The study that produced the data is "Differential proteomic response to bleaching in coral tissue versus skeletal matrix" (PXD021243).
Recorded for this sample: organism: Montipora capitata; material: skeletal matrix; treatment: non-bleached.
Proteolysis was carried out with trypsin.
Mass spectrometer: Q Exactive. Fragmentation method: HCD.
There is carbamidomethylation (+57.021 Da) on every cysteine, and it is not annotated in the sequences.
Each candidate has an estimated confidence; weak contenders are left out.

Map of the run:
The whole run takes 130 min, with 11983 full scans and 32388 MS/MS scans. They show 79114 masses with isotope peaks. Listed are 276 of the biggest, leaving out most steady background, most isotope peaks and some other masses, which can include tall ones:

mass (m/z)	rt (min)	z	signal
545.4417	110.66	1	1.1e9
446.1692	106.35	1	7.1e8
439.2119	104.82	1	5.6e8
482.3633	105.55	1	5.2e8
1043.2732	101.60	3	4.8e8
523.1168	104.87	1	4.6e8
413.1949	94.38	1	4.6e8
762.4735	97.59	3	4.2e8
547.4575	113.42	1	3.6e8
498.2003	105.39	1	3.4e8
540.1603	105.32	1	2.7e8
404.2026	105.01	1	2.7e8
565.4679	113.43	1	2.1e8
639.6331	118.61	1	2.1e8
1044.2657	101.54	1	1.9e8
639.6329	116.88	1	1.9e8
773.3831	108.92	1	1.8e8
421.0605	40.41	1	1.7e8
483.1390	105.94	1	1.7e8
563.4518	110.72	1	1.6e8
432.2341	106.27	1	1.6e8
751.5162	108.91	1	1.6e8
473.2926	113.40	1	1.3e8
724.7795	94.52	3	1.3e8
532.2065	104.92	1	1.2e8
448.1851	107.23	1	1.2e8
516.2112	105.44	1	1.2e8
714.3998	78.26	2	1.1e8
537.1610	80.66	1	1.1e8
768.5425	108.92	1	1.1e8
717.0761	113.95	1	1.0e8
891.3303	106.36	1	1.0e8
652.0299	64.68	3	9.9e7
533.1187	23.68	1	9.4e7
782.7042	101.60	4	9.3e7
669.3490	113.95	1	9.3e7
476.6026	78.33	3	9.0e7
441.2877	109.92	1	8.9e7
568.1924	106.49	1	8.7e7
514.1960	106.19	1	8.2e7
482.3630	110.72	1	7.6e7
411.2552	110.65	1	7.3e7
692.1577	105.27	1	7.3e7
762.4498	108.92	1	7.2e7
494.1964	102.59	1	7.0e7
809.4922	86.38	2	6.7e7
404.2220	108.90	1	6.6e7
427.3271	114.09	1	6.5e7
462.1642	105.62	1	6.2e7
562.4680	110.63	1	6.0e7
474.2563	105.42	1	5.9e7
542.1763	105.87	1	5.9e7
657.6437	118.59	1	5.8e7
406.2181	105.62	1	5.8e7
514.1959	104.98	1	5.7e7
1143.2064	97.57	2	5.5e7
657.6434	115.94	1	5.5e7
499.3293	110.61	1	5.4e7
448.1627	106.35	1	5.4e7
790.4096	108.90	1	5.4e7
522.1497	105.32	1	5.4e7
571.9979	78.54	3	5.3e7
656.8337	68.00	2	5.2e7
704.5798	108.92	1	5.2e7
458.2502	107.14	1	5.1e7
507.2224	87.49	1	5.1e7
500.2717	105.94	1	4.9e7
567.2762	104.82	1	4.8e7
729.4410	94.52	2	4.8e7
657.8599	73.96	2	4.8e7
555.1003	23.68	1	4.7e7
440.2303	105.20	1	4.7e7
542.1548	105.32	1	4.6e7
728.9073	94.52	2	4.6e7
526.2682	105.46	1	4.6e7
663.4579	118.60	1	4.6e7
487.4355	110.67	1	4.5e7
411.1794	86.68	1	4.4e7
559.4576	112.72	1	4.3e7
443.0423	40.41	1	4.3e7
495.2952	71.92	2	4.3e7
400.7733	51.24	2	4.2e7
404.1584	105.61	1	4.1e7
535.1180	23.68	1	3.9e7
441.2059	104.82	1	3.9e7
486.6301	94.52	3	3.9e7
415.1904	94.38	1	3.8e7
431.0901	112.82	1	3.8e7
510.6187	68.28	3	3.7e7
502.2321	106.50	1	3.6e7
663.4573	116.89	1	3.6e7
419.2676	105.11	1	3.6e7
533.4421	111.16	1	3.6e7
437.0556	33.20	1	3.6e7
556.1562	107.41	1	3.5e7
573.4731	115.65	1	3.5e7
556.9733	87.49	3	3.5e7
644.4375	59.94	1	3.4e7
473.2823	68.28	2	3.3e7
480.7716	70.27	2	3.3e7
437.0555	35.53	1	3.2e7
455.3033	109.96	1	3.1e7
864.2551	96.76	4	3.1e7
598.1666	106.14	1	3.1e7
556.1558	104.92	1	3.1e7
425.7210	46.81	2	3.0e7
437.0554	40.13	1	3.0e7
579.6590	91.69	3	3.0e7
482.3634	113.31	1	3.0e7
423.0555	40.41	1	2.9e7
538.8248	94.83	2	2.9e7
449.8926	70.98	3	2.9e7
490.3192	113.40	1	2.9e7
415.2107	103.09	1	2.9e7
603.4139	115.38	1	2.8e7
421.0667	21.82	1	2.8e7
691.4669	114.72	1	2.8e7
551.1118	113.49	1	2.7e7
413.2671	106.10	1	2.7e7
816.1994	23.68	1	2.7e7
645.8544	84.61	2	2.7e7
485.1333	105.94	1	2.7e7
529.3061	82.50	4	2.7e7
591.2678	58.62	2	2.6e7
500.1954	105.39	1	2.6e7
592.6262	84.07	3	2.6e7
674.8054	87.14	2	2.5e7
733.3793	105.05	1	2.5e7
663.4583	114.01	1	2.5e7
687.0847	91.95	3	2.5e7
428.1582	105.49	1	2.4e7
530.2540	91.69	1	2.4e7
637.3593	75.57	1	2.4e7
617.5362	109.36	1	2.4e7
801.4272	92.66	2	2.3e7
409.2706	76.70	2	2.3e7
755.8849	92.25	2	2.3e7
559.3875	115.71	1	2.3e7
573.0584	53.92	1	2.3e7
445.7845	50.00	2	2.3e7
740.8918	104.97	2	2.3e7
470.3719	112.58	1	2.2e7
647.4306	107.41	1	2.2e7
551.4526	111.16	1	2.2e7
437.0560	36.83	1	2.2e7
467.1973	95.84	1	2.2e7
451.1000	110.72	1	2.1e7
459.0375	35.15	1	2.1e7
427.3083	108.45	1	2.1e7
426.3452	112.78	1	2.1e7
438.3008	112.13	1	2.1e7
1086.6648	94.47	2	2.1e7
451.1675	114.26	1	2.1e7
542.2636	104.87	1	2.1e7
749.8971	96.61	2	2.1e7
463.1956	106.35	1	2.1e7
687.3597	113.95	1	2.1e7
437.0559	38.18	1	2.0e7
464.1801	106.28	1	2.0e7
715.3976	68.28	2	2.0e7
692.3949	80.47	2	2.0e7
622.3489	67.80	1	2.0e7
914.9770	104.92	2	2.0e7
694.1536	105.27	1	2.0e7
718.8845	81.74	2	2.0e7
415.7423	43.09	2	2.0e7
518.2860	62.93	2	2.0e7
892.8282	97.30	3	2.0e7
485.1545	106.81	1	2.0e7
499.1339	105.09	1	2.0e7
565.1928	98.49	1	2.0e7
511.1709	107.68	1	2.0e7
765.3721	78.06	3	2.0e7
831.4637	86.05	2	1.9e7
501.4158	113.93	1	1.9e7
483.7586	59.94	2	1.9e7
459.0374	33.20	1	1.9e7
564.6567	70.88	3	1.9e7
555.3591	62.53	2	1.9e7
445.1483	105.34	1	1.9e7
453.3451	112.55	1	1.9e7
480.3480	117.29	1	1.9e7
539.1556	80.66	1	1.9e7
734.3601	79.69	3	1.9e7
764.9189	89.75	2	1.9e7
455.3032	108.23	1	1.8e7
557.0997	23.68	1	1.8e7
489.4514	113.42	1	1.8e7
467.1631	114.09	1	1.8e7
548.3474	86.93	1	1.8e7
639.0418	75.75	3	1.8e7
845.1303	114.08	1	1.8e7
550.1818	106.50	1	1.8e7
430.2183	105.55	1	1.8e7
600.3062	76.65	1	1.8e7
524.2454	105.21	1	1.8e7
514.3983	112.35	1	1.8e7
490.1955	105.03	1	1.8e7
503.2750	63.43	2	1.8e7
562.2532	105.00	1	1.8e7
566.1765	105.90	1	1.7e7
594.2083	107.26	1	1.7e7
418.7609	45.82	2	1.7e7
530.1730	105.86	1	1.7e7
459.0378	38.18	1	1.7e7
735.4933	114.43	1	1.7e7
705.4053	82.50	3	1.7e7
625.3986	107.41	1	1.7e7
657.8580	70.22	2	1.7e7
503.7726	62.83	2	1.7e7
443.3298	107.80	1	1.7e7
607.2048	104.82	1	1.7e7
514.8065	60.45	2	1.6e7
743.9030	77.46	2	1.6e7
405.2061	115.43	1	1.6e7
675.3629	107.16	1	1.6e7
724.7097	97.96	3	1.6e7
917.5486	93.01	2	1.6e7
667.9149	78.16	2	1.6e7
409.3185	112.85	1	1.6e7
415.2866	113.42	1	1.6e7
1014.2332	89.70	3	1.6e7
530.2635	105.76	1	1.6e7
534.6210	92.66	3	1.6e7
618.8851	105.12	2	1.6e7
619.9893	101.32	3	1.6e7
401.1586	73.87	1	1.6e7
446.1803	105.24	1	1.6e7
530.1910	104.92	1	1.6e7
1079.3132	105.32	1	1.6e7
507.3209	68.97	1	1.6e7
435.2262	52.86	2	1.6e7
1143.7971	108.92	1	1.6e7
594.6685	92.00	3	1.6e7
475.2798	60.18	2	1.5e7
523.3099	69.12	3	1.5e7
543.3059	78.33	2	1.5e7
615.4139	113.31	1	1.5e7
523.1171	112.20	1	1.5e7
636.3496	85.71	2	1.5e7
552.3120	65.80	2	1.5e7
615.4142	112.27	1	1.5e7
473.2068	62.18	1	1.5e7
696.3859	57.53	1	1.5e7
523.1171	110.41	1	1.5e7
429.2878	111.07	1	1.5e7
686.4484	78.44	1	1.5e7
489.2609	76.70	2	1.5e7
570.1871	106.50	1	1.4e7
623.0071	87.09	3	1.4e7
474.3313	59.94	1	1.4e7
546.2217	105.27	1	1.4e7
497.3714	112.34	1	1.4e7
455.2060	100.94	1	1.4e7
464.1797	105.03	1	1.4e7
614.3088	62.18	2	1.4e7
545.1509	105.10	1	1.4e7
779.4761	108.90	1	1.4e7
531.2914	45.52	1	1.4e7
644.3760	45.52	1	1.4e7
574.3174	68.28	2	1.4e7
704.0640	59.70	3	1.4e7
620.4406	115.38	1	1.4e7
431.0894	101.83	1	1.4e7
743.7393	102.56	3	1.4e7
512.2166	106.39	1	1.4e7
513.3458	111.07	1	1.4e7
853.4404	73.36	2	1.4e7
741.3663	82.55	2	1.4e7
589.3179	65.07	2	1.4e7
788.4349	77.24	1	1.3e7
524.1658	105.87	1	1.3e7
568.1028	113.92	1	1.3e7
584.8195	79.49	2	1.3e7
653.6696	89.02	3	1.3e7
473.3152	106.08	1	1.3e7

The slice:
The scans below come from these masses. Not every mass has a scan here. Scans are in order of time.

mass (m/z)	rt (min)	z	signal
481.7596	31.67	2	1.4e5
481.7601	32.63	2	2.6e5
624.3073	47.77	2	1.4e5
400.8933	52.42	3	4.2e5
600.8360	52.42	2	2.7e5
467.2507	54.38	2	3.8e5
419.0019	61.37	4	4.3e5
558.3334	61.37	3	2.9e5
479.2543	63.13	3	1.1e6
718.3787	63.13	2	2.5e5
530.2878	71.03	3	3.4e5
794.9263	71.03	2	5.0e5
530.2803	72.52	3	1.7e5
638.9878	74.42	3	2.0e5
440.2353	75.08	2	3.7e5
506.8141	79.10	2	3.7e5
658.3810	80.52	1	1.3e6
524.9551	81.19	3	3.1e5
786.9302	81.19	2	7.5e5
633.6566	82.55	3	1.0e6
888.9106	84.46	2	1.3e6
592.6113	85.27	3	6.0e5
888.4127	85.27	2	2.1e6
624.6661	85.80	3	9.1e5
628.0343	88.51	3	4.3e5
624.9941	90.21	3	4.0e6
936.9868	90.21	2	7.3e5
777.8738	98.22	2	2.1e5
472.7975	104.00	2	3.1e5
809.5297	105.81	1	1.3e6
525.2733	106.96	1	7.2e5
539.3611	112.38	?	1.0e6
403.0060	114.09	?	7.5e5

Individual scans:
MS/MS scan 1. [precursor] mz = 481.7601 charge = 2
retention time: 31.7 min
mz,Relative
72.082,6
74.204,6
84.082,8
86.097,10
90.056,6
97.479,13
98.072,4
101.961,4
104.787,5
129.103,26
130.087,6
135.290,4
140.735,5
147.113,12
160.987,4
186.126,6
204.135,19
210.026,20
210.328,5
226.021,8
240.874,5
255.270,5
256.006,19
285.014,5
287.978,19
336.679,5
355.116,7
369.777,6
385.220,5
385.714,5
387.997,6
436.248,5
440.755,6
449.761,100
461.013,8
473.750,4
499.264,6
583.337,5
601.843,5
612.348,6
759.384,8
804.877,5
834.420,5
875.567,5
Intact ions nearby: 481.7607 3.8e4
Interpreted peaks:
mz,ion
147.113,y1 +K
204.135,y2 +G
385.220,b3 +IRD
499.264,b4 +N
612.348,b5 +I
759.384,b6 +M[+15.9949]
129.103,y1-H2O
130.087,y1-NH3
186.126,y2-H2O
449.761,precursor-CH4SO^2+
84.082,immonium K-NH3
86.097,immonium L/I
Plausible peptides:
* IRDNIM[+15.9949]GK | 99%

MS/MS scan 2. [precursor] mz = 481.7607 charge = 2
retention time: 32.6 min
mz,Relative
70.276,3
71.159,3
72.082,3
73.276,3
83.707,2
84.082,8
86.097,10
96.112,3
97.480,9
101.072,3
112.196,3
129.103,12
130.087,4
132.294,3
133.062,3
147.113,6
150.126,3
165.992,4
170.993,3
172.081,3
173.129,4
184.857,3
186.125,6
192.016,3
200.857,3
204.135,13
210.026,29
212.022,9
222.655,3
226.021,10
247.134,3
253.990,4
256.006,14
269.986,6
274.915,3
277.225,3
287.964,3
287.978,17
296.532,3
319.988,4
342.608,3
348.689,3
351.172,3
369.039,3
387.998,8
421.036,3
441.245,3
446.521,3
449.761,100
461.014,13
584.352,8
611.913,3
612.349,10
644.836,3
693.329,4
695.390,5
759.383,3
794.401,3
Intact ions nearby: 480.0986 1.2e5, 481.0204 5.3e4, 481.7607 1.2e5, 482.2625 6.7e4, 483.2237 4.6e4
Same precursor as scan 1. Shared peaks include that scan's b5, b6, y1 and y2.
Interpreted peaks:
mz,ion
147.113,y1 +K
204.135,y2 +G
351.172,y3 +M[+15.9949]
693.329,y6 +DNI
612.349,b5
759.383,b6 +M[+15.9949]
129.103,y1-H2O
130.087,y1-NH3
186.125,y2-H2O
695.390,b6-CH4SO
584.352,a5
449.761,precursor-CH4SO^2+
84.082,immonium K-NH3
86.097,immonium L/I
Plausible peptides:
* IRDNIM[+15.9949]GK | 70%

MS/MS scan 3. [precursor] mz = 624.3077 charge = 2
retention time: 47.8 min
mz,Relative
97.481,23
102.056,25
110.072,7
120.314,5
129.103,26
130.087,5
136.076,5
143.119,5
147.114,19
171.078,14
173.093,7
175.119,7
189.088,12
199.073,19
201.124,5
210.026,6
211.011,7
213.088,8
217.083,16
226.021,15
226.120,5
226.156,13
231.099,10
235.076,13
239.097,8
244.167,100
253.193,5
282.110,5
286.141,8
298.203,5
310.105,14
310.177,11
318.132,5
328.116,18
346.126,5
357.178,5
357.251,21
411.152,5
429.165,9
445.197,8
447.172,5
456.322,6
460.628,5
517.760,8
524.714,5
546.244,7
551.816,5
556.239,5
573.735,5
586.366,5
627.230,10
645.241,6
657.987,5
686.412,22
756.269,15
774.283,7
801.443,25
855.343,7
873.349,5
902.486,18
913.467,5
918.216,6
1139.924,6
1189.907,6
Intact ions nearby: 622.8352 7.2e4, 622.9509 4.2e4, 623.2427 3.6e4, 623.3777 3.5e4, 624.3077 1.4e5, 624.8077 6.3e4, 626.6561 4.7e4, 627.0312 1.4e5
Interpreted peaks:
mz,ion
147.114,y1 +K
244.167,y2 +P
357.251,y3 +I
456.322,y4 +V
686.412,y6 +TE
801.443,y7 +D
902.486,y8 +T
217.083,b2 +ES
346.126,b3 +E
447.172,b4 +T
129.103,y1-H2O
130.087,y1-NH3
226.156,y2-H2O
199.073,b2-H2O
328.116,b3-H2O
429.165,b4-H2O
645.241,b6-H2O
774.283,b7-H2O
873.349,b8-H2O
102.056,a1
189.088,a2
318.132,a3
213.088,int ET-H2O
231.099,int ET
445.197,int DTEV
Plausible peptides:
* ESETDTEVIPK | 99%

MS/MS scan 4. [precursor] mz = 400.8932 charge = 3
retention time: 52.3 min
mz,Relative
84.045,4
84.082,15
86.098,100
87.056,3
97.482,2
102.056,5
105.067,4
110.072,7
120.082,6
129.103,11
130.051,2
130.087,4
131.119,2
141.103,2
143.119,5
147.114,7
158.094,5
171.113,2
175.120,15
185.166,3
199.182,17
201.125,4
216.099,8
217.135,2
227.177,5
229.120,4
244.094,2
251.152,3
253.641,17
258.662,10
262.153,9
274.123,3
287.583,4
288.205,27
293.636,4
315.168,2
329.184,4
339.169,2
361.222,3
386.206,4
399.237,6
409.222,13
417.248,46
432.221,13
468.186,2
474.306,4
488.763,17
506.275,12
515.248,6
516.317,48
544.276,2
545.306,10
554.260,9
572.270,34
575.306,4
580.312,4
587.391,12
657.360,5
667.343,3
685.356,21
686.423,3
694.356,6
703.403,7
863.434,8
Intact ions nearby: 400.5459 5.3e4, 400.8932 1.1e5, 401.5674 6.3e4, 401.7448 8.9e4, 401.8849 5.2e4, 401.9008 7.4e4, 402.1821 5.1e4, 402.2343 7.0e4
Interpreted peaks:
mz,ion
175.120,y1 +R
288.205,y2 +L
417.248,y3 +E
516.317,y4 +V
258.662,y4^2+
686.423,y6 +GL
329.184,b3 +KEA
386.206,b4 +G
515.248,b5 +E
572.270,b6 +G
685.356,b7 +L
158.094,y1-NH3
399.237,y3-H2O
554.260,b6-H2O
667.343,b7-H2O
544.276,a6
657.360,a7
143.119,int GL-CO
171.113,int GL
201.125,int VE-CO
229.120,int VE
244.094,int GEG
84.045,immonium E-H2O
84.082,immonium K-NH3
86.098,immonium L/I
102.056,immonium E
Plausible peptides:
* KEAGEGLVELR | 99%

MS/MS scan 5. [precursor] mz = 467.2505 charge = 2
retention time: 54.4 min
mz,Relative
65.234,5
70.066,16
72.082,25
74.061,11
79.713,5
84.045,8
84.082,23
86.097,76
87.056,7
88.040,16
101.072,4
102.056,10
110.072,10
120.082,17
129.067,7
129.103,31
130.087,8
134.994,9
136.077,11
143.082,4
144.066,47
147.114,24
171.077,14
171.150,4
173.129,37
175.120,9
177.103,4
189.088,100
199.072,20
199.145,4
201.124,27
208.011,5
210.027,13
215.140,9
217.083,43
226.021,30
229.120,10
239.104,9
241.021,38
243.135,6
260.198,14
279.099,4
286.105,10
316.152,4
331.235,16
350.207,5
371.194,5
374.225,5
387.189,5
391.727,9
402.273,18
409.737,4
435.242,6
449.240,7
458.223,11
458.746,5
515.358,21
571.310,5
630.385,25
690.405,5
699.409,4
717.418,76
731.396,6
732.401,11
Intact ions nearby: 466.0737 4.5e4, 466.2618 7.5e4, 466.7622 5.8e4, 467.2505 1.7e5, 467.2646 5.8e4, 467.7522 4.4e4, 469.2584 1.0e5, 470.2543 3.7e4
Interpreted peaks:
mz,ion
147.114,y1 +K
260.198,y2 +I
331.235,y3 +A
402.273,y4 +A
515.358,y5 +L
630.385,y6 +D
717.418,y7 +S
409.737,y8^2+ +T
217.083,b2 +DT
129.103,y1-H2O
130.087,y1-NH3
699.409,y7-H2O
350.207,y7-H2O^2+
199.072,b2-H2O
286.105,b3-H2O
88.040,a1
189.088,a2
143.082,int AA
201.124,int DL-CO
229.120,int DL
316.152,int SDL
371.194,int DLAA
387.189,int SDLA
74.061,immonium T
84.082,immonium K-NH3
86.097,immonium L/I
Plausible peptides:
* DTSDLAAIK | 50%
* DTSDLAALK | 50%
The sequence fits with Ile and with Leu.

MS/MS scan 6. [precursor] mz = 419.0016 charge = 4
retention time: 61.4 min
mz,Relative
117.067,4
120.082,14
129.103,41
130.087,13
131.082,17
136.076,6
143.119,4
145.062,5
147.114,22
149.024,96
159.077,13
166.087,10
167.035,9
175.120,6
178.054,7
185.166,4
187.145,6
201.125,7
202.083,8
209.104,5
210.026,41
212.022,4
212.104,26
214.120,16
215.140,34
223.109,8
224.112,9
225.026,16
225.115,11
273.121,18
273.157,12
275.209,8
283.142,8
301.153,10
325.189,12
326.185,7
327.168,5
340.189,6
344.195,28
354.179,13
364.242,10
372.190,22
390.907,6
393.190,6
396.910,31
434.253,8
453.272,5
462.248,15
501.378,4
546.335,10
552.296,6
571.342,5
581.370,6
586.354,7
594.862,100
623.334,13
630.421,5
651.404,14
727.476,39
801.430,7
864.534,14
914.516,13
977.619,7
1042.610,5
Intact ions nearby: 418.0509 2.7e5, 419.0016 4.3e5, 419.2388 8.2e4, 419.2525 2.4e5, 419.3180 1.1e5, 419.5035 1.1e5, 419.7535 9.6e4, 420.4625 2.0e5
Interpreted peaks:
mz,ion
147.114,y1 +K
275.209,y2 +K
501.378,y4 +LL
630.421,y5 +E
727.476,y6 +P
364.242,y6^2+
864.534,y7 +H
977.619,y8 +I
546.335,y9^2+ +N
594.862,y10^2+ +P
396.910,y10^3+
651.404,y11^2+ +L
159.077,b2 +AS
273.121,b4 +GG
372.190,b5 +V
129.103,y1-H2O
130.087,y1-NH3
586.354,y10-NH3^2+
354.179,b5-H2O
131.082,a2
344.195,a5
202.083,int SGG
214.120,int GGV
301.153,int SGGV
325.189,int LPN
340.189,int PEL
453.272,int PELL
462.248,int PNIH
581.370,int PELLK
Plausible peptides:
* ASGGVLPNIHPELLKK | 99%

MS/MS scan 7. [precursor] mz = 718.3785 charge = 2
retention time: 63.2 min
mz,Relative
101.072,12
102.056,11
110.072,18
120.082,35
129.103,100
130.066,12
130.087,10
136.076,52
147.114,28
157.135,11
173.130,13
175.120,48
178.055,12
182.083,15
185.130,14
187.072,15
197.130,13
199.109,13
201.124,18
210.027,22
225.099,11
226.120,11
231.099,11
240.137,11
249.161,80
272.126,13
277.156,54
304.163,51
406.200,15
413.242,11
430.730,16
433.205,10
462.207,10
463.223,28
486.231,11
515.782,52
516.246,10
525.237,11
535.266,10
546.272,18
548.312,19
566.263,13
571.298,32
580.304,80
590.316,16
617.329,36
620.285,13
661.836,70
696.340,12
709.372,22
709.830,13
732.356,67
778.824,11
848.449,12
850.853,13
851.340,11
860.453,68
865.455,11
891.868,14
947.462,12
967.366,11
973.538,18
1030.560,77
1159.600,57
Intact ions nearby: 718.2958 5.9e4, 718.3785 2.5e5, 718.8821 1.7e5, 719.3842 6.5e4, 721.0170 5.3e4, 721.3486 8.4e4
Interpreted peaks:
mz,ion
175.120,y1 +R
304.163,y2 +E
433.205,y3 +E
617.329,y5 +LA
732.356,y6 +D
860.453,y7 +K
430.730,y7^2+
973.538,y8 +L
1030.560,y9 +G
515.782,y9^2+
1159.600,y10 +E
580.304,y10^2+
661.836,y11^2+ +Y
277.156,b2 +LY
406.200,b3 +E
463.223,b4 +G
486.231,y4-H2O
571.298,y10-H2O^2+
249.161,a2
709.372,precursor-H2O^2+
157.135,int LA-CO
185.130,int LA
187.072,int EG
102.056,immonium E
136.076,immonium Y
Plausible peptides:
* LYEGLKDLAEER | 99%

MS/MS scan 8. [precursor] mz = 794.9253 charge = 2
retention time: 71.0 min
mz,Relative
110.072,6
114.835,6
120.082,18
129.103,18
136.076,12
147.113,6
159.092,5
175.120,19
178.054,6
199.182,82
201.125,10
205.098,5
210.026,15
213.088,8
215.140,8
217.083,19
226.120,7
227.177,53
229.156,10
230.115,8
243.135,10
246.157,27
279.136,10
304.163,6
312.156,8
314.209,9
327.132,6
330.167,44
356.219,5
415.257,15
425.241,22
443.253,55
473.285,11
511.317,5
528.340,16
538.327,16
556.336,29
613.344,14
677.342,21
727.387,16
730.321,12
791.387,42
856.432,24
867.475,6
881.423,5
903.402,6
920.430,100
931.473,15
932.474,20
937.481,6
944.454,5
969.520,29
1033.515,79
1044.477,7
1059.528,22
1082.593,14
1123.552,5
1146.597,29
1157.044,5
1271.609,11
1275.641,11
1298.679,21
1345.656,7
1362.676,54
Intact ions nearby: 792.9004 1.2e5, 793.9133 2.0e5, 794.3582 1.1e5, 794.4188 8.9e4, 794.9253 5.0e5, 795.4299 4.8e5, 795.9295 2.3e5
Interpreted peaks:
mz,ion
175.120,y1 +R
246.157,y2 +A
473.285,y4 +NI
677.342,y6 +GM[+15.9949]
791.387,y7 +N
920.430,y8 +E
1033.515,y9 +I
1146.597,y10 +L
1275.641,y11 +E
1362.676,y12 +S
227.177,b2 +II
314.209,b3 +S
443.253,b4 +E
556.336,b5 +L
613.344,y6-CH4SO
727.387,y7-CH4SO
856.432,y8-CH4SO
903.402,y8-NH3
969.520,y9-CH4SO
1082.593,y10-CH4SO
1298.679,y12-CH4SO
1345.656,y12-NH3
425.241,b4-H2O
538.327,b5-H2O
199.182,a2
415.257,a4
528.340,a5
201.125,int IS
215.140,int EL-CO
217.083,int SE
243.135,int EL
312.156,int ISE-H2O
330.167,int ISE
356.219,int ELI
Plausible peptides:
* IISELIENGM[+15.9949]NIAR | 99%

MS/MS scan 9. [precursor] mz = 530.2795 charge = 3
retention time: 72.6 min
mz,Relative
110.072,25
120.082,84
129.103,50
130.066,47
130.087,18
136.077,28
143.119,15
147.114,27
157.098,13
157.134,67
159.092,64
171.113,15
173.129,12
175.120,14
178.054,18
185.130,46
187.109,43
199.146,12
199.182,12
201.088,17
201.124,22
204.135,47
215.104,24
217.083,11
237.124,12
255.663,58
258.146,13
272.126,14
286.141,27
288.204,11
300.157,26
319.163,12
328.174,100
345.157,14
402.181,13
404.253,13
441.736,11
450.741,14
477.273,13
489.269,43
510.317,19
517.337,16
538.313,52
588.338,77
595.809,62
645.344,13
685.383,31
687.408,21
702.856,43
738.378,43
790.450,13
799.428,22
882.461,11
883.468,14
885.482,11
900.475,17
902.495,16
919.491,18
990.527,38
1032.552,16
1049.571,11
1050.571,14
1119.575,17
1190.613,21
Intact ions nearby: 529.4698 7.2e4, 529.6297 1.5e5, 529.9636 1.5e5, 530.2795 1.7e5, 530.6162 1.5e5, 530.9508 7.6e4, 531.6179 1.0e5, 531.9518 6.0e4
Interpreted peaks:
mz,ion
147.114,y1 +K
404.253,y3 +KE
517.337,y4 +L
790.450,y6 +SW
919.491,y7 +E
990.527,y8 +A
1119.575,y9 +E
1190.613,y10 +A
595.809,y10^2+
645.344,y11^2+ +V
702.856,y12^2+ +D
738.378,y13^2+ +A
185.130,b2 +LA
300.157,b3 +D
129.103,y1-H2O
130.087,y1-NH3
258.146,y2-H2O
157.134,a2
272.126,int AEA
286.141,int ADV
159.092,immonium W
Plausible peptides:
* LADVAEAESWLKEK | 99%

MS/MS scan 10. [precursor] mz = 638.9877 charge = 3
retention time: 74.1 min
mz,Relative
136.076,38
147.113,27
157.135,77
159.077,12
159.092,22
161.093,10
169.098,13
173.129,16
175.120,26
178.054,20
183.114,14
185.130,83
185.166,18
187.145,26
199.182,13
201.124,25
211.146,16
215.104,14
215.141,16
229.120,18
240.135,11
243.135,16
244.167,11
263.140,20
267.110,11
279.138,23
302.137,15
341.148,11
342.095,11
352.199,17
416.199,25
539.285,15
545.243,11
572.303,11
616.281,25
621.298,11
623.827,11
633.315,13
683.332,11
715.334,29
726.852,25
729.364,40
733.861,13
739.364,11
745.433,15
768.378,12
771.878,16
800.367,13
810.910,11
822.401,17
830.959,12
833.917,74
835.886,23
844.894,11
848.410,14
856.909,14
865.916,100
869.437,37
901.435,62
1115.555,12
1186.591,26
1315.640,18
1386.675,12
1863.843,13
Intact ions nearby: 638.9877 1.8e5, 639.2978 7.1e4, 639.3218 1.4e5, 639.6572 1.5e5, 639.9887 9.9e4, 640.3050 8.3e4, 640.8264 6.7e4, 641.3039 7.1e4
Interpreted peaks:
mz,ion
279.138,y2 +M[+15.9949]L
416.199,y3 +H
545.243,y4 +E
616.281,y5 +A
729.364,y6 +L
715.334,y12^2+
771.878,y13^2+ +I
822.401,y14^2+ +T
865.916,y15^2+ +S
901.435,y16^2+ +A
185.130,b2 +IA
1186.591,b11
215.141,y2-CH4SO
352.199,y3-CH4SO
683.332,y12-CH4SO^2+
833.917,y15-CH4SO^2+
856.909,y15-H2O^2+
869.437,y16-CH4SO^2+
157.135,a2
244.167,a3
633.315,precursor-NH3^3+
159.077,int AS
267.110,int EH
159.092,immonium W
Plausible peptides:
* IASTIGRDEGWLAEHM[+15.9949]L | 98%

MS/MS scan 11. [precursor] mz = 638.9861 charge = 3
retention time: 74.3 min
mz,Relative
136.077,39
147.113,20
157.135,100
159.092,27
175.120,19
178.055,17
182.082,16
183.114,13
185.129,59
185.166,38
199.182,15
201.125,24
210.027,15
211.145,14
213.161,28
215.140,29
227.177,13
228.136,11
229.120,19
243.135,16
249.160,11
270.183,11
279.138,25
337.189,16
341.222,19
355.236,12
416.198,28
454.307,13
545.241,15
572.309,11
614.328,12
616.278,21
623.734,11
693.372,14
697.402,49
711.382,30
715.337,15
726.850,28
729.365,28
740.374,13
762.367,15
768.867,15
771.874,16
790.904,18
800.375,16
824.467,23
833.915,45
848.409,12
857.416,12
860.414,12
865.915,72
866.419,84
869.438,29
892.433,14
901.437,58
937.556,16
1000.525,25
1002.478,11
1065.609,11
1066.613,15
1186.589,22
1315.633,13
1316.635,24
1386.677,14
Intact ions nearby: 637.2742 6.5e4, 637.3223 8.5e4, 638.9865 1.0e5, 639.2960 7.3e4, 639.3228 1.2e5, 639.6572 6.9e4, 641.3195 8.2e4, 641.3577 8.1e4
Same precursor as scan 10 and at about the same time. Shared peaks include that scan's y3, y4, y5, y6, y12^2+, y13^2+, y15^2+ and y16^2+.
Interpreted peaks:
mz,ion
279.138,y2 +M[+15.9949]L
416.198,y3 +H
545.241,y4 +E
616.278,y5 +A
729.365,y6 +L
715.337,y12^2+
771.874,y13^2+ +I
865.915,y15^2+ +ST
901.437,y16^2+ +A
185.129,b2 +IA
1186.589,b11
892.433,b16^2+
215.140,y2-CH4SO
833.915,y15-CH4SO^2+
869.438,y16-CH4SO^2+
157.135,a2
159.092,immonium W
866.419,y15^2+ 13C
Plausible peptides:
* IASTIGRDEGWLAEHM[+15.9949]L | 99%

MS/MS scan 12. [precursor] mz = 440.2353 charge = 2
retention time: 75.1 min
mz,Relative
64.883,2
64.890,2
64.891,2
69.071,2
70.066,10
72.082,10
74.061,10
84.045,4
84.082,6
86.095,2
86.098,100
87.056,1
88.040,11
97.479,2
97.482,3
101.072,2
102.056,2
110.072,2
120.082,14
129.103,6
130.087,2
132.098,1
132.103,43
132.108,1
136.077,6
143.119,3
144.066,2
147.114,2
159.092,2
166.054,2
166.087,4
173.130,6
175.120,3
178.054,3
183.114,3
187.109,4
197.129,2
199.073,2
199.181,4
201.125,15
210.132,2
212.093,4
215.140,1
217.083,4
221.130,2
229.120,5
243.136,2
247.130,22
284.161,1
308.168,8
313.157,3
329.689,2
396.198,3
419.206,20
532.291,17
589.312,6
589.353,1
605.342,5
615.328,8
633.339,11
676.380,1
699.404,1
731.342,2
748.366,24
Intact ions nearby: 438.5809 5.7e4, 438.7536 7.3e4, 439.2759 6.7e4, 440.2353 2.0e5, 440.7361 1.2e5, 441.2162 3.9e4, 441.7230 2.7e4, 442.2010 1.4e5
Interpreted peaks:
mz,ion
132.103,y1 +I
247.130,y2 +D
419.206,b3 +RFD
532.291,b4 +L
633.339,b5 +T
748.366,b6 +D
229.120,y2-H2O
615.328,b5-H2O
308.168,b5-H2O^2+
731.342,b6-NH3
605.342,a5
197.129,int LT-H2O
199.073,int TD-H2O
215.140,int LT
217.083,int TD
74.061,immonium T
86.098,immonium L/I
88.040,immonium D
120.082,immonium F
Plausible peptides:
* RFDLTDI | 85%

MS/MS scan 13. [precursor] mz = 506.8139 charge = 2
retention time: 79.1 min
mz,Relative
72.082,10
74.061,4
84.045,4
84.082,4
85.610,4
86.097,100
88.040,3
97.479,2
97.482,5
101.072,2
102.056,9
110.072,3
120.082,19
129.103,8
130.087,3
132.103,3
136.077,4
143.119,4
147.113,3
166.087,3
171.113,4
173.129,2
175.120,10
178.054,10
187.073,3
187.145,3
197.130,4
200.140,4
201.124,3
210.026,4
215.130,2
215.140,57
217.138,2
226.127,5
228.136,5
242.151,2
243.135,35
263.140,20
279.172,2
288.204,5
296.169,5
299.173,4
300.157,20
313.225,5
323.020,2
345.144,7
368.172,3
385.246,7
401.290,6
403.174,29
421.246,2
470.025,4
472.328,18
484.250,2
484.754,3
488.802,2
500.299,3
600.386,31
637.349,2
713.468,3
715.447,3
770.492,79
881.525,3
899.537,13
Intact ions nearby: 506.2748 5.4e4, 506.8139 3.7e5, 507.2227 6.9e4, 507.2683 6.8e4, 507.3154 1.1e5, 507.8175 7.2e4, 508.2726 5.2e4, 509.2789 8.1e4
Interpreted peaks:
mz,ion
175.120,y1 +R
288.204,y2 +L
401.290,y3 +L
472.328,y4 +A
600.386,y5 +Q
713.468,y6 +L
770.492,y7 +G
899.537,y8 +E
243.135,b2 +LE
300.157,b3 +G
881.525,y8-H2O
215.140,a2
143.119,int GL-CO
171.113,int GL
187.073,int EG
242.151,int LQ
299.173,int GLQ
84.045,immonium E-H2O
86.097,immonium L/I
101.072,immonium Q
102.056,immonium E
Plausible peptides:
* LEGLQALLR | 50%
* IEGLQALLR | 50%
The sequence fits with Ile and with Leu.

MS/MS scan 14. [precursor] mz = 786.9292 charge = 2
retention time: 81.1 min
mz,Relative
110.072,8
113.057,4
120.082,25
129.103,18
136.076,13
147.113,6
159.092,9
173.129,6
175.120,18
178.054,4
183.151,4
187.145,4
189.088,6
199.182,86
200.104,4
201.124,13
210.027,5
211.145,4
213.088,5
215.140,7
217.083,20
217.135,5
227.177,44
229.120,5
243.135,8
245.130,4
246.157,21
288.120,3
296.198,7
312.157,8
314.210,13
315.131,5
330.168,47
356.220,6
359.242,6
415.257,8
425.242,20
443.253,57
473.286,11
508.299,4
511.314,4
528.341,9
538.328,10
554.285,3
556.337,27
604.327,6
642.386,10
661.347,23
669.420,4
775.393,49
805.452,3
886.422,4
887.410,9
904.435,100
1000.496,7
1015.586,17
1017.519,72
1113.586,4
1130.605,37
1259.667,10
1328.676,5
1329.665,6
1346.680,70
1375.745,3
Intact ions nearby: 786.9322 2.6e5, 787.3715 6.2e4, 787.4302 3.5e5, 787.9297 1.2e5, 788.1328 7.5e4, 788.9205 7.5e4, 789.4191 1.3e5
Relative to scan 8, this peptide measures about 15.99 Da lighter. Shared peaks include that scan's b2, b3, b4, b5, y1, y2 and y4. Moved by the same mass: that scan's y6 to 661.347, y7 to 775.393, y8 to 904.435, y9 to 1017.519, y10 to 1130.605.
Interpreted peaks:
mz,ion
175.120,y1 +R
246.157,y2 +A
359.242,y3 +I
473.286,y4 +N
604.327,y5 +M
661.347,y6 +G
775.393,y7 +N
904.435,y8 +E
1017.519,y9 +I
1130.605,y10 +L
1346.680,y12 +SE
227.177,b2 +II
314.210,b3 +S
443.253,b4 +E
556.337,b5 +L
669.420,b6 +I
886.422,y8-H2O
887.410,y8-NH3
1000.496,y9-NH3
1113.586,y10-NH3
1328.676,y12-H2O
1329.665,y12-NH3
296.198,b3-H2O
425.242,b4-H2O
538.328,b5-H2O
199.182,a2
415.257,a4
528.341,a5
173.129,int IS-CO
189.088,int SE-CO
201.124,int IS
215.140,int EL-CO
217.083,int SE
243.135,int EL
312.157,int ISE-H2O
330.168,int ISE
356.220,int ELI
Plausible peptides:
* IISELIENGMNIAR | 99%

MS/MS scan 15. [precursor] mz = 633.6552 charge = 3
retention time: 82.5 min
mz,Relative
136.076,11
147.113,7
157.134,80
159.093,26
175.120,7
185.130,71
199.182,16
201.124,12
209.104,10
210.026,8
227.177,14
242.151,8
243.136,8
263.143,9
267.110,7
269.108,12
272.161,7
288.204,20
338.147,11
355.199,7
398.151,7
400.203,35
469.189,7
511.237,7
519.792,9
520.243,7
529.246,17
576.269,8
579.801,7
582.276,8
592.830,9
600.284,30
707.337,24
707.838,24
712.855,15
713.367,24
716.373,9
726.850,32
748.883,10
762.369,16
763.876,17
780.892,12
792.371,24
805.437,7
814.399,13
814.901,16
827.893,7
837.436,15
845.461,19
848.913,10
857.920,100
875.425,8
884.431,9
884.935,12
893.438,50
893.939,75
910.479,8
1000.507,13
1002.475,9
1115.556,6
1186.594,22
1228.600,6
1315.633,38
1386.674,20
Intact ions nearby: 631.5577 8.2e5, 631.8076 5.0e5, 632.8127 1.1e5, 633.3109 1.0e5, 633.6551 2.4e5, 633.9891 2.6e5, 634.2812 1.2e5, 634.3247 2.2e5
Compared with scan 11, this peptide measures about 15.99 Da lighter. Recurring here: scan 11's b2 and b11. Moved by the same mass, divided by the ion's charge: scan 11's b16^2+ to 884.431, y2 to 263.143, y3 to 400.203, y4 to 529.246, y5 to 600.284.
Interpreted peaks:
mz,ion
263.143,y2 +ML
400.203,y3 +H
529.246,y4 +E
600.284,y5 +A
713.367,y6 +L
707.337,y12^2+
763.876,y13^2+ +I
814.399,y14^2+ +T
857.920,y15^2+ +S
893.438,y16^2+ +A
185.130,b2 +IA
272.161,b3 +S
1000.507,b10
1186.594,b11 +W
884.431,b16^2+
511.237,y4-H2O
582.276,y5-H2O
848.913,y15-H2O^2+
884.935,y16-NH3^2+
355.199,b4-H2O
875.425,b16-H2O^2+
157.134,a2
267.110,int EH
269.108,int HM
338.147,int AEH
398.151,int EHM
469.189,int AEHM
159.093,immonium W
707.838,y12^2+ 13C
814.901,y14^2+ 13C
893.939,y16^2+ 13C
Plausible peptides:
* IASTIGRDEGWLAEHML | 99%

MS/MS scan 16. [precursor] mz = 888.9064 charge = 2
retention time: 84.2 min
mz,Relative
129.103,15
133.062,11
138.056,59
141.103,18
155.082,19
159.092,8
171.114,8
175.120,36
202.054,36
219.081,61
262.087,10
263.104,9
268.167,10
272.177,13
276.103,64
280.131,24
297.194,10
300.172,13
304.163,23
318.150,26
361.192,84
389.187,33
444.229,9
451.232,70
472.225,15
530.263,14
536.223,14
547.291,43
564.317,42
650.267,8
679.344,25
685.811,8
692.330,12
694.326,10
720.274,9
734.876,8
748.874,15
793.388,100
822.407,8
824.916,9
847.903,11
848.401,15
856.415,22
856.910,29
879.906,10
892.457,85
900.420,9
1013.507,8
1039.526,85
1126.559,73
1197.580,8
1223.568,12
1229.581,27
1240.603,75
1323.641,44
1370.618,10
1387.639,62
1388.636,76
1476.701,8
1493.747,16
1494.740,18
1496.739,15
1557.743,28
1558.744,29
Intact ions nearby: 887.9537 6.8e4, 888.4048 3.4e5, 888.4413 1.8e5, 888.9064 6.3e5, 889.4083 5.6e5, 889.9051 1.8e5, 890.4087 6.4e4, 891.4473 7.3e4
Interpreted peaks:
mz,ion
175.120,y1 +R
304.163,y2 +E
451.232,y3 +F
564.317,y4 +L
679.344,y5 +D
793.388,y6 +N
892.457,y7 +V
1039.526,y8 +F
1126.559,y9 +S
1240.603,y10 +N
1387.639,y11 +M[+15.9949]
694.326,y11^2+
276.103,b3 +GMS
389.187,b4 +I
536.223,b5 +M[+15.9949]
650.267,b6 +N
547.291,y4-NH3
1223.568,y10-NH3
1323.641,y11-CH4SO
1370.618,y11-NH3
685.811,y11-NH3^2+
472.225,b5-CH4SO
720.274,b7-NH3
361.192,a4
856.415,precursor-CH4SO^2+
879.906,precursor-NH3^2+
219.081,int MS
262.087,int M[+15.9949]N
856.910,precursor-CH4SO^2+ 13C
1388.636,y11 13C
Plausible peptides:
* GMSIM[+15.9949]NSFVNDLFER picked at isotope +1 | 90%

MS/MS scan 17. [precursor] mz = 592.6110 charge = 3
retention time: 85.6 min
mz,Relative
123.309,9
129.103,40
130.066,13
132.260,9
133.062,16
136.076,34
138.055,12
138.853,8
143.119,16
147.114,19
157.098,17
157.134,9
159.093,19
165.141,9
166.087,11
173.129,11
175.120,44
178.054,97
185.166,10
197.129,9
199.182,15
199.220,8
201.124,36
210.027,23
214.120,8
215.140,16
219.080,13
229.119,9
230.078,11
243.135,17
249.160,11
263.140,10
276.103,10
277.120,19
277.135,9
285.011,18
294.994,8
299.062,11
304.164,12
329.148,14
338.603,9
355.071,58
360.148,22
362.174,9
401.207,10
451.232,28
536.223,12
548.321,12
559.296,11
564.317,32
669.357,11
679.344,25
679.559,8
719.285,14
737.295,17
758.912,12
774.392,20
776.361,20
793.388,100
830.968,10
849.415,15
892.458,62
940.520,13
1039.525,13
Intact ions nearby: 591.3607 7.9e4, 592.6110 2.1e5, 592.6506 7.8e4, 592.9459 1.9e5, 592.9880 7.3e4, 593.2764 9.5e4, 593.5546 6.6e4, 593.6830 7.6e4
Interpreted peaks:
mz,ion
175.120,y1 +R
304.164,y2 +E
451.232,y3 +F
564.317,y4 +L
679.344,y5 +D
793.388,y6 +N
892.458,y7 +V
1039.525,y8 +F
276.103,b3 +GMS
536.223,b5 +IM[+15.9949]
737.295,b7 +NS
776.361,y6-NH3
719.285,b7-H2O
329.148,int VND
Plausible peptides:
* GMSIM[+15.9949]NSFVNDLFER | 95%

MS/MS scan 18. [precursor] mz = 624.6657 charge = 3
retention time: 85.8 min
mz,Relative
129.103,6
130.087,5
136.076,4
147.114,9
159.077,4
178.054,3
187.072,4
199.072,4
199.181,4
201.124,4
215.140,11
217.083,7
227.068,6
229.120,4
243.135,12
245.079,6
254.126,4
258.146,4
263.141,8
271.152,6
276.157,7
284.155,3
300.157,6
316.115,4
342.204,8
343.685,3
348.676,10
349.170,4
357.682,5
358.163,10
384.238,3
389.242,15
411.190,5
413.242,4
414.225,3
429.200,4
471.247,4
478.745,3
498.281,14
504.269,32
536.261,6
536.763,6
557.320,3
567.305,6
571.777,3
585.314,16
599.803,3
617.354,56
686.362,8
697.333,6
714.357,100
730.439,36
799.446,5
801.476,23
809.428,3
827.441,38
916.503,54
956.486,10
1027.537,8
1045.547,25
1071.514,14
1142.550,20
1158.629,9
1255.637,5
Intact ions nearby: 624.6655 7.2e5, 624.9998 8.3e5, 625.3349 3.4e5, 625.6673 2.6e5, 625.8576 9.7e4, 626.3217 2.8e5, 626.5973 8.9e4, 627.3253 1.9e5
Interpreted peaks:
mz,ion
147.114,y1 +K
276.157,y2 +E
389.242,y3 +L
504.269,y4 +D
617.354,y5 +I
730.439,y6 +L
801.476,y7 +A
916.503,y8 +D
1045.547,y9 +E
1158.629,y10 +L
271.152,b2 +NR
384.238,b3 +L
498.281,b4 +N
585.314,b5 +S
714.357,b6 +E
357.682,b6^2+
827.441,b7 +L
414.225,b7^2+
956.486,b8 +E
478.745,b8^2+
1071.514,b9 +D
536.261,b9^2+
1142.550,b10 +A
571.777,b10^2+
1255.637,b11 +L
129.103,y1-H2O
130.087,y1-NH3
258.146,y2-H2O
1027.537,y9-H2O
254.126,b2-NH3
567.305,b5-H2O
284.155,b5-H2O^2+
697.333,b6-NH3
348.676,b6-H2O^2+
349.170,b6-NH3^2+
809.428,b7-H2O
557.320,a5
686.362,a6
799.446,a7
159.077,int DA-CO
187.072,int DA
199.072,int SE-H2O
201.124,int ID-CO
215.140,int EL-CO
217.083,int SE
227.068,int ED-H2O
229.120,int ID
243.135,int EL
245.079,int ED
300.157,int DAL
316.115,int EDA
342.204,int LID
358.163,int LED
413.242,int DALI
429.200,int LEDA
471.247,int IDLE
536.763,b9^2+ 13C
Plausible peptides:
* NRLNSELEDALIDLEK | 99%

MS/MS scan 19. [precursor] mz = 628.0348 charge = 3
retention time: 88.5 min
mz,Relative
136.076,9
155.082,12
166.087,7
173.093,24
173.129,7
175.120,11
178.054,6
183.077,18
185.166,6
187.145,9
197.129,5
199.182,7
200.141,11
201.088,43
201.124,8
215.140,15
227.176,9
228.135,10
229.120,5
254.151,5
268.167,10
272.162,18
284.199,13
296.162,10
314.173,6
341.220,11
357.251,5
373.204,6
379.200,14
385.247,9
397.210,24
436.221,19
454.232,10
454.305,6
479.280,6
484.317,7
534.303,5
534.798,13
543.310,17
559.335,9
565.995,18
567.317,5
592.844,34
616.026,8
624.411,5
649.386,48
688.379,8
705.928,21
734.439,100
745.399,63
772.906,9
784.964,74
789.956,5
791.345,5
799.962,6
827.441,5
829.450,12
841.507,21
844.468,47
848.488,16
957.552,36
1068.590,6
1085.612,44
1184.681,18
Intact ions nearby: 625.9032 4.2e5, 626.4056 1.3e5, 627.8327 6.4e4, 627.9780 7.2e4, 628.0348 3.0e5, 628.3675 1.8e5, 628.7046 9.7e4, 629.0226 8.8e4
Interpreted peaks:
mz,ion
175.120,y1 +R
559.335,y4 +QQK
688.379,y5 +E
745.399,y6 +G
373.204,y6^2+
844.468,y7 +V
957.552,y8 +L
479.280,y8^2+
1085.612,y9 +Q
543.310,y9^2+
1184.681,y10 +V
592.844,y10^2+
649.386,y11^2+ +L
705.928,y12^2+ +L
734.439,y13^2+ +G
784.964,y14^2+ +T
841.507,y15^2+ +L
201.088,b2 +EA
314.173,b3 +L
827.441,y7-NH3
1068.590,y9-NH3
534.303,y9-H2O^2+
534.798,y9-NH3^2+
183.077,b2-H2O
296.162,b3-H2O
397.210,b4-H2O
454.232,b5-H2O
567.317,b6-H2O
173.093,a2
187.145,int LT-CO
197.129,int LT-H2O
199.182,int LL-CO
200.141,int VQ-CO
215.140,int LT
227.176,int LL
228.135,int VQ
254.151,int LTG-H2O
272.162,int LTG
284.199,int GLL
341.220,int LVQ
385.247,int LTGL
454.305,int LLVQ
Plausible peptides:
* EALTGLLVQLVGEQQKR | 99%

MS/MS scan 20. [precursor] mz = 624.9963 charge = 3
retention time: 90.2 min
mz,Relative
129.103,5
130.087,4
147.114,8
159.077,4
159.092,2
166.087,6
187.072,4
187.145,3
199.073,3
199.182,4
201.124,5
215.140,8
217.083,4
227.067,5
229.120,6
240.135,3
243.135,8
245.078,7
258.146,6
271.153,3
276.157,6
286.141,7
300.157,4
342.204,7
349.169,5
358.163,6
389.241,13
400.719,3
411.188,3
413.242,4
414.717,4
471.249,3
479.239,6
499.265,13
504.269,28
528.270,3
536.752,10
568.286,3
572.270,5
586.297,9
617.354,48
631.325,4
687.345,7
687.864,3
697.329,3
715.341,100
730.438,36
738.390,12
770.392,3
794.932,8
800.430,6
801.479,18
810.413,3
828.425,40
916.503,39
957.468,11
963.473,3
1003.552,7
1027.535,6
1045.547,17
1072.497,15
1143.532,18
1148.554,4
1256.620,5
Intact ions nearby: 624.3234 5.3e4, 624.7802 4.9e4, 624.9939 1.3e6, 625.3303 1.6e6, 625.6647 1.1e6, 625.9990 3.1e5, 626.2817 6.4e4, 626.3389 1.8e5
Relative to scan 18, the neutral mass is about 0.99 Da heavier. The peaks in common include scan 18's y2, y3, y4, y5, y6, y7, y8 and y9. Shifted by that mass, divided by the ion's charge: that scan's b4 to 499.265, b5 to 586.297, b6 to 715.341, b7 to 828.425, b7^2+ to 414.717.
Interpreted peaks:
mz,ion
147.114,y1 +K
276.157,y2 +E
389.241,y3 +L
504.269,y4 +D
617.354,y5 +I
730.438,y6 +L
801.479,y7 +A
916.503,y8 +D
1045.547,y9 +E
271.153,b2 +NR
499.265,b4 +LN[+0.9840]
586.297,b5 +S
715.341,b6 +E
828.425,b7 +L
414.717,b7^2+
957.468,b8 +E
479.239,b8^2+
1072.497,b9 +D
536.752,b9^2+
1143.532,b10 +A
572.270,b10^2+
1256.620,b11 +L
129.103,y1-H2O
130.087,y1-NH3
258.146,y2-H2O
1027.535,y9-H2O
568.286,b5-H2O
697.329,b6-H2O
349.169,b6-H2O^2+
810.413,b7-H2O
687.345,a6
800.430,a7
159.077,int DA-CO
187.072,int DA
199.073,int SE-H2O
201.124,int LN[+0.9840]-CO
215.140,int EL-CO
217.083,int SE
227.067,int ED-H2O
229.120,int LN[+0.9840]
243.135,int EL
245.078,int ED
300.157,int DAL
342.204,int LID
358.163,int LED
413.242,int DALI
471.249,int IDLE
Plausible peptides:
* NRLN[+0.9840]SELEDALIDLEK | 75%
* N[+0.9840]RLNSELEDALIDLEK | 25%
Positional isomers that this scan does not fully resolve.

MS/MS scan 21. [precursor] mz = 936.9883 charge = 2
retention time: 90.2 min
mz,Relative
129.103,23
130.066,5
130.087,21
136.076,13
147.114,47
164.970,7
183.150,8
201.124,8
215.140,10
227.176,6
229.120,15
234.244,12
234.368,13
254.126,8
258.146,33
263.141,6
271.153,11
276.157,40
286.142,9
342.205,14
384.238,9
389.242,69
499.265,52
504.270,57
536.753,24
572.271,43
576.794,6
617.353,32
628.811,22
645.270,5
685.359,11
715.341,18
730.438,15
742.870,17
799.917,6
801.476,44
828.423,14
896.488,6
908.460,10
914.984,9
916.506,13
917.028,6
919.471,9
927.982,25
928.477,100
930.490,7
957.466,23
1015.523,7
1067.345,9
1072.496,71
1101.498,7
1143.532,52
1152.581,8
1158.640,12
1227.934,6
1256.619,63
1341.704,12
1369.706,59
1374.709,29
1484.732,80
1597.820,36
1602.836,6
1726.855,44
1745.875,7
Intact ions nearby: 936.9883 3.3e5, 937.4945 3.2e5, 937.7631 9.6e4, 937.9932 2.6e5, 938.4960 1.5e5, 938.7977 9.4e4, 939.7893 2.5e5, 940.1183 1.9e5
Against scan 18, the neutral mass is about 0.99 Da heavier. Shared peaks include that scan's y2, y3, y4, y5, y6, y7, y8 and y10. Shifted by that mass: scan 18's b4 to 499.265, b6 to 715.341, b7 to 828.423, b8 to 957.466, b9 to 1072.496.
Interpreted peaks:
mz,ion
147.114,y1 +K
276.157,y2 +E
389.242,y3 +L
504.270,y4 +D
617.353,y5 +I
730.438,y6 +L
801.476,y7 +A
916.506,y8 +D
1158.640,y10 +LE
1374.709,y12 +SE
271.153,b2 +NR
384.238,b3 +L
499.265,b4 +N[+0.9840]
715.341,b6 +SE
828.423,b7 +L
957.466,b8 +E
1072.496,b9 +D
536.753,b9^2+
1143.532,b10 +A
572.271,b10^2+
1256.619,b11 +L
628.811,b11^2+
1369.706,b12 +I
685.359,b12^2+
1484.732,b13 +D
742.870,b13^2+
1597.820,b14 +L
1726.855,b15 +E
129.103,y1-H2O
130.087,y1-NH3
258.146,y2-H2O
254.126,b2-NH3
1341.704,a12
927.982,precursor-H2O^2+
928.477,precursor-NH3^2+
201.124,int LN[+0.9840]-CO
227.176,int LI
229.120,int LN[+0.9840]
342.205,int LID
Plausible peptides:
* NRLN[+0.9840]SELEDALIDLEK | 98%

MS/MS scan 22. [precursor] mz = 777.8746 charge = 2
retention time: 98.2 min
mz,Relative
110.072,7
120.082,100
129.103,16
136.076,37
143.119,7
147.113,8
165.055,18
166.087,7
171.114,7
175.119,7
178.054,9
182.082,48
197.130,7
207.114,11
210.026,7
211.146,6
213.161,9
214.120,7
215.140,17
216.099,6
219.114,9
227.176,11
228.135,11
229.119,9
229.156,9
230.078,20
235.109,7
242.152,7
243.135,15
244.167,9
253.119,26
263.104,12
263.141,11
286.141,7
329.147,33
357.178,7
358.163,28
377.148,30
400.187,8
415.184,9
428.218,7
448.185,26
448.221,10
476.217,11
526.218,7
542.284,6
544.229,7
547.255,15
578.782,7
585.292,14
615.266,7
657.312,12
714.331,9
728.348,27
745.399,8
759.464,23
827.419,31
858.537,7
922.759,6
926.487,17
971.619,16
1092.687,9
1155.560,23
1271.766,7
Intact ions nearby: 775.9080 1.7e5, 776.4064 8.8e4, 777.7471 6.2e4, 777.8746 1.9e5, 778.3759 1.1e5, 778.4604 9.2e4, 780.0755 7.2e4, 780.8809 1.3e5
Interpreted peaks:
mz,ion
182.082,y1 +Y
253.119,y2 +A
400.187,y3 +F
243.135,b2 +LE
358.163,b3 +D
542.284,b5 +LA
657.312,b6 +D
728.348,b7 +A
827.419,b8 +V
926.487,b9 +V
1155.560,b11 +ND
235.109,y2-H2O
215.140,a2
143.119,int AV-CO
171.114,int AV
214.120,int VN
219.114,int FA
229.119,int DL
230.078,int ND
263.104,int DF
286.141,int DAV
329.147,int VND
357.178,int ADAV
377.148,int NDF
415.184,int DLAD
428.218,int VVND
448.185,int NDFA
476.217,int VNDF
120.082,immonium F
136.076,immonium Y
Plausible peptides:
* LEDLADAVVNDFAY | 99%

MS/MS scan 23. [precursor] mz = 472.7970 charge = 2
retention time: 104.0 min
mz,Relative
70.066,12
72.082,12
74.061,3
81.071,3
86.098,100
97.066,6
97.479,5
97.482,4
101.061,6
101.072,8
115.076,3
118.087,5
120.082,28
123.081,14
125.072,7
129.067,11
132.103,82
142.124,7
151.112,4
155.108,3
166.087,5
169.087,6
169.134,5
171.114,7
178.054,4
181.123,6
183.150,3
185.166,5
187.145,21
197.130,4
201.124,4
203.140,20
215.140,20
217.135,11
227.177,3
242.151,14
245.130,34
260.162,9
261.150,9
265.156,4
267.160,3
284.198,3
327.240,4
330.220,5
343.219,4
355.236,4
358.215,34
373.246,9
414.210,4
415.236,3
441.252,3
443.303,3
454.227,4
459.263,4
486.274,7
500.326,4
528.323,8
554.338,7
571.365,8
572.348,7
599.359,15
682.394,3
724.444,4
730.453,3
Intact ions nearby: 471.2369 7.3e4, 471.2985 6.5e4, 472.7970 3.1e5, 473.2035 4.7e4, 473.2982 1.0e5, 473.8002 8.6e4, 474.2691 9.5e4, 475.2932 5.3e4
Interpreted peaks:
mz,ion
132.103,y1 +L
203.140,y2 +A
260.162,y3 +G
373.246,y4 +L
730.453,y7 +PFI
215.140,b2 +LT
459.263,b4 +PF
572.348,b5 +I
242.151,y3-H2O
355.236,y4-H2O
197.130,b2-H2O
441.252,b4-H2O
554.338,b5-H2O
724.444,b7-H2O
187.145,a2
284.198,a3
101.072,int GA-CO
129.067,int GA
171.114,int LG
217.135,int PF-CO
227.177,int IL
245.130,int PF
358.215,int PFI
528.323,int PFILG
599.359,int PFILGA
70.066,immonium P
74.061,immonium T
86.098,immonium L/I
120.082,immonium F
Plausible peptides:
* LTPFILGAL | 99%

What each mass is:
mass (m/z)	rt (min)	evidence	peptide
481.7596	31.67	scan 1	IRDNIM[+15.9949]GK
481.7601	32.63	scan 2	IRDNIM[+15.9949]GK (uncertain)
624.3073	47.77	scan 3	ESETDTEVIPK
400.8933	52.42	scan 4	KEAGEGLVELR
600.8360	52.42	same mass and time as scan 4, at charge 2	KEAGEGLVELR
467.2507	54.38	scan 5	DTSDLAAIK (I or L uncertain)
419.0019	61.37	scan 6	ASGGVLPNIHPELLKK
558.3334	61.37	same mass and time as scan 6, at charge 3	ASGGVLPNIHPELLKK
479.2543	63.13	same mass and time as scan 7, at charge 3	LYEGLKDLAEER
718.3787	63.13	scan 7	LYEGLKDLAEER
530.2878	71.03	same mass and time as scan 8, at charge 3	IISELIENGM[+15.9949]NIAR
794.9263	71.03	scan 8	IISELIENGM[+15.9949]NIAR
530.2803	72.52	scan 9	LADVAEAESWLKEK
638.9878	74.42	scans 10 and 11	IASTIGRDEGWLAEHM[+15.9949]L
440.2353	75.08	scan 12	RFDLTDI
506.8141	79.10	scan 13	LEGLQALLR (I or L uncertain)
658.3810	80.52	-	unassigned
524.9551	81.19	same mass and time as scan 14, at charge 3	IISELIENGMNIAR
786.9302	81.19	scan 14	IISELIENGMNIAR
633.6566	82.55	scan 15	IASTIGRDEGWLAEHML
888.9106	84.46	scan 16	GMSIM[+15.9949]NSFVNDLFER picked at isotope +1
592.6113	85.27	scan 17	GMSIM[+15.9949]NSFVNDLFER
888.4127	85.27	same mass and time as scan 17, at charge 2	GMSIM[+15.9949]NSFVNDLFER
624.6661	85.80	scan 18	NRLNSELEDALIDLEK
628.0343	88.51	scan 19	EALTGLLVQLVGEQQKR
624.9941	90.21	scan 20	NRLN[+0.9840]SELEDALIDLEK (site uncertain)
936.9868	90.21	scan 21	NRLN[+0.9840]SELEDALIDLEK
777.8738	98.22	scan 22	LEDLADAVVNDFAY
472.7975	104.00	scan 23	LTPFILGAL
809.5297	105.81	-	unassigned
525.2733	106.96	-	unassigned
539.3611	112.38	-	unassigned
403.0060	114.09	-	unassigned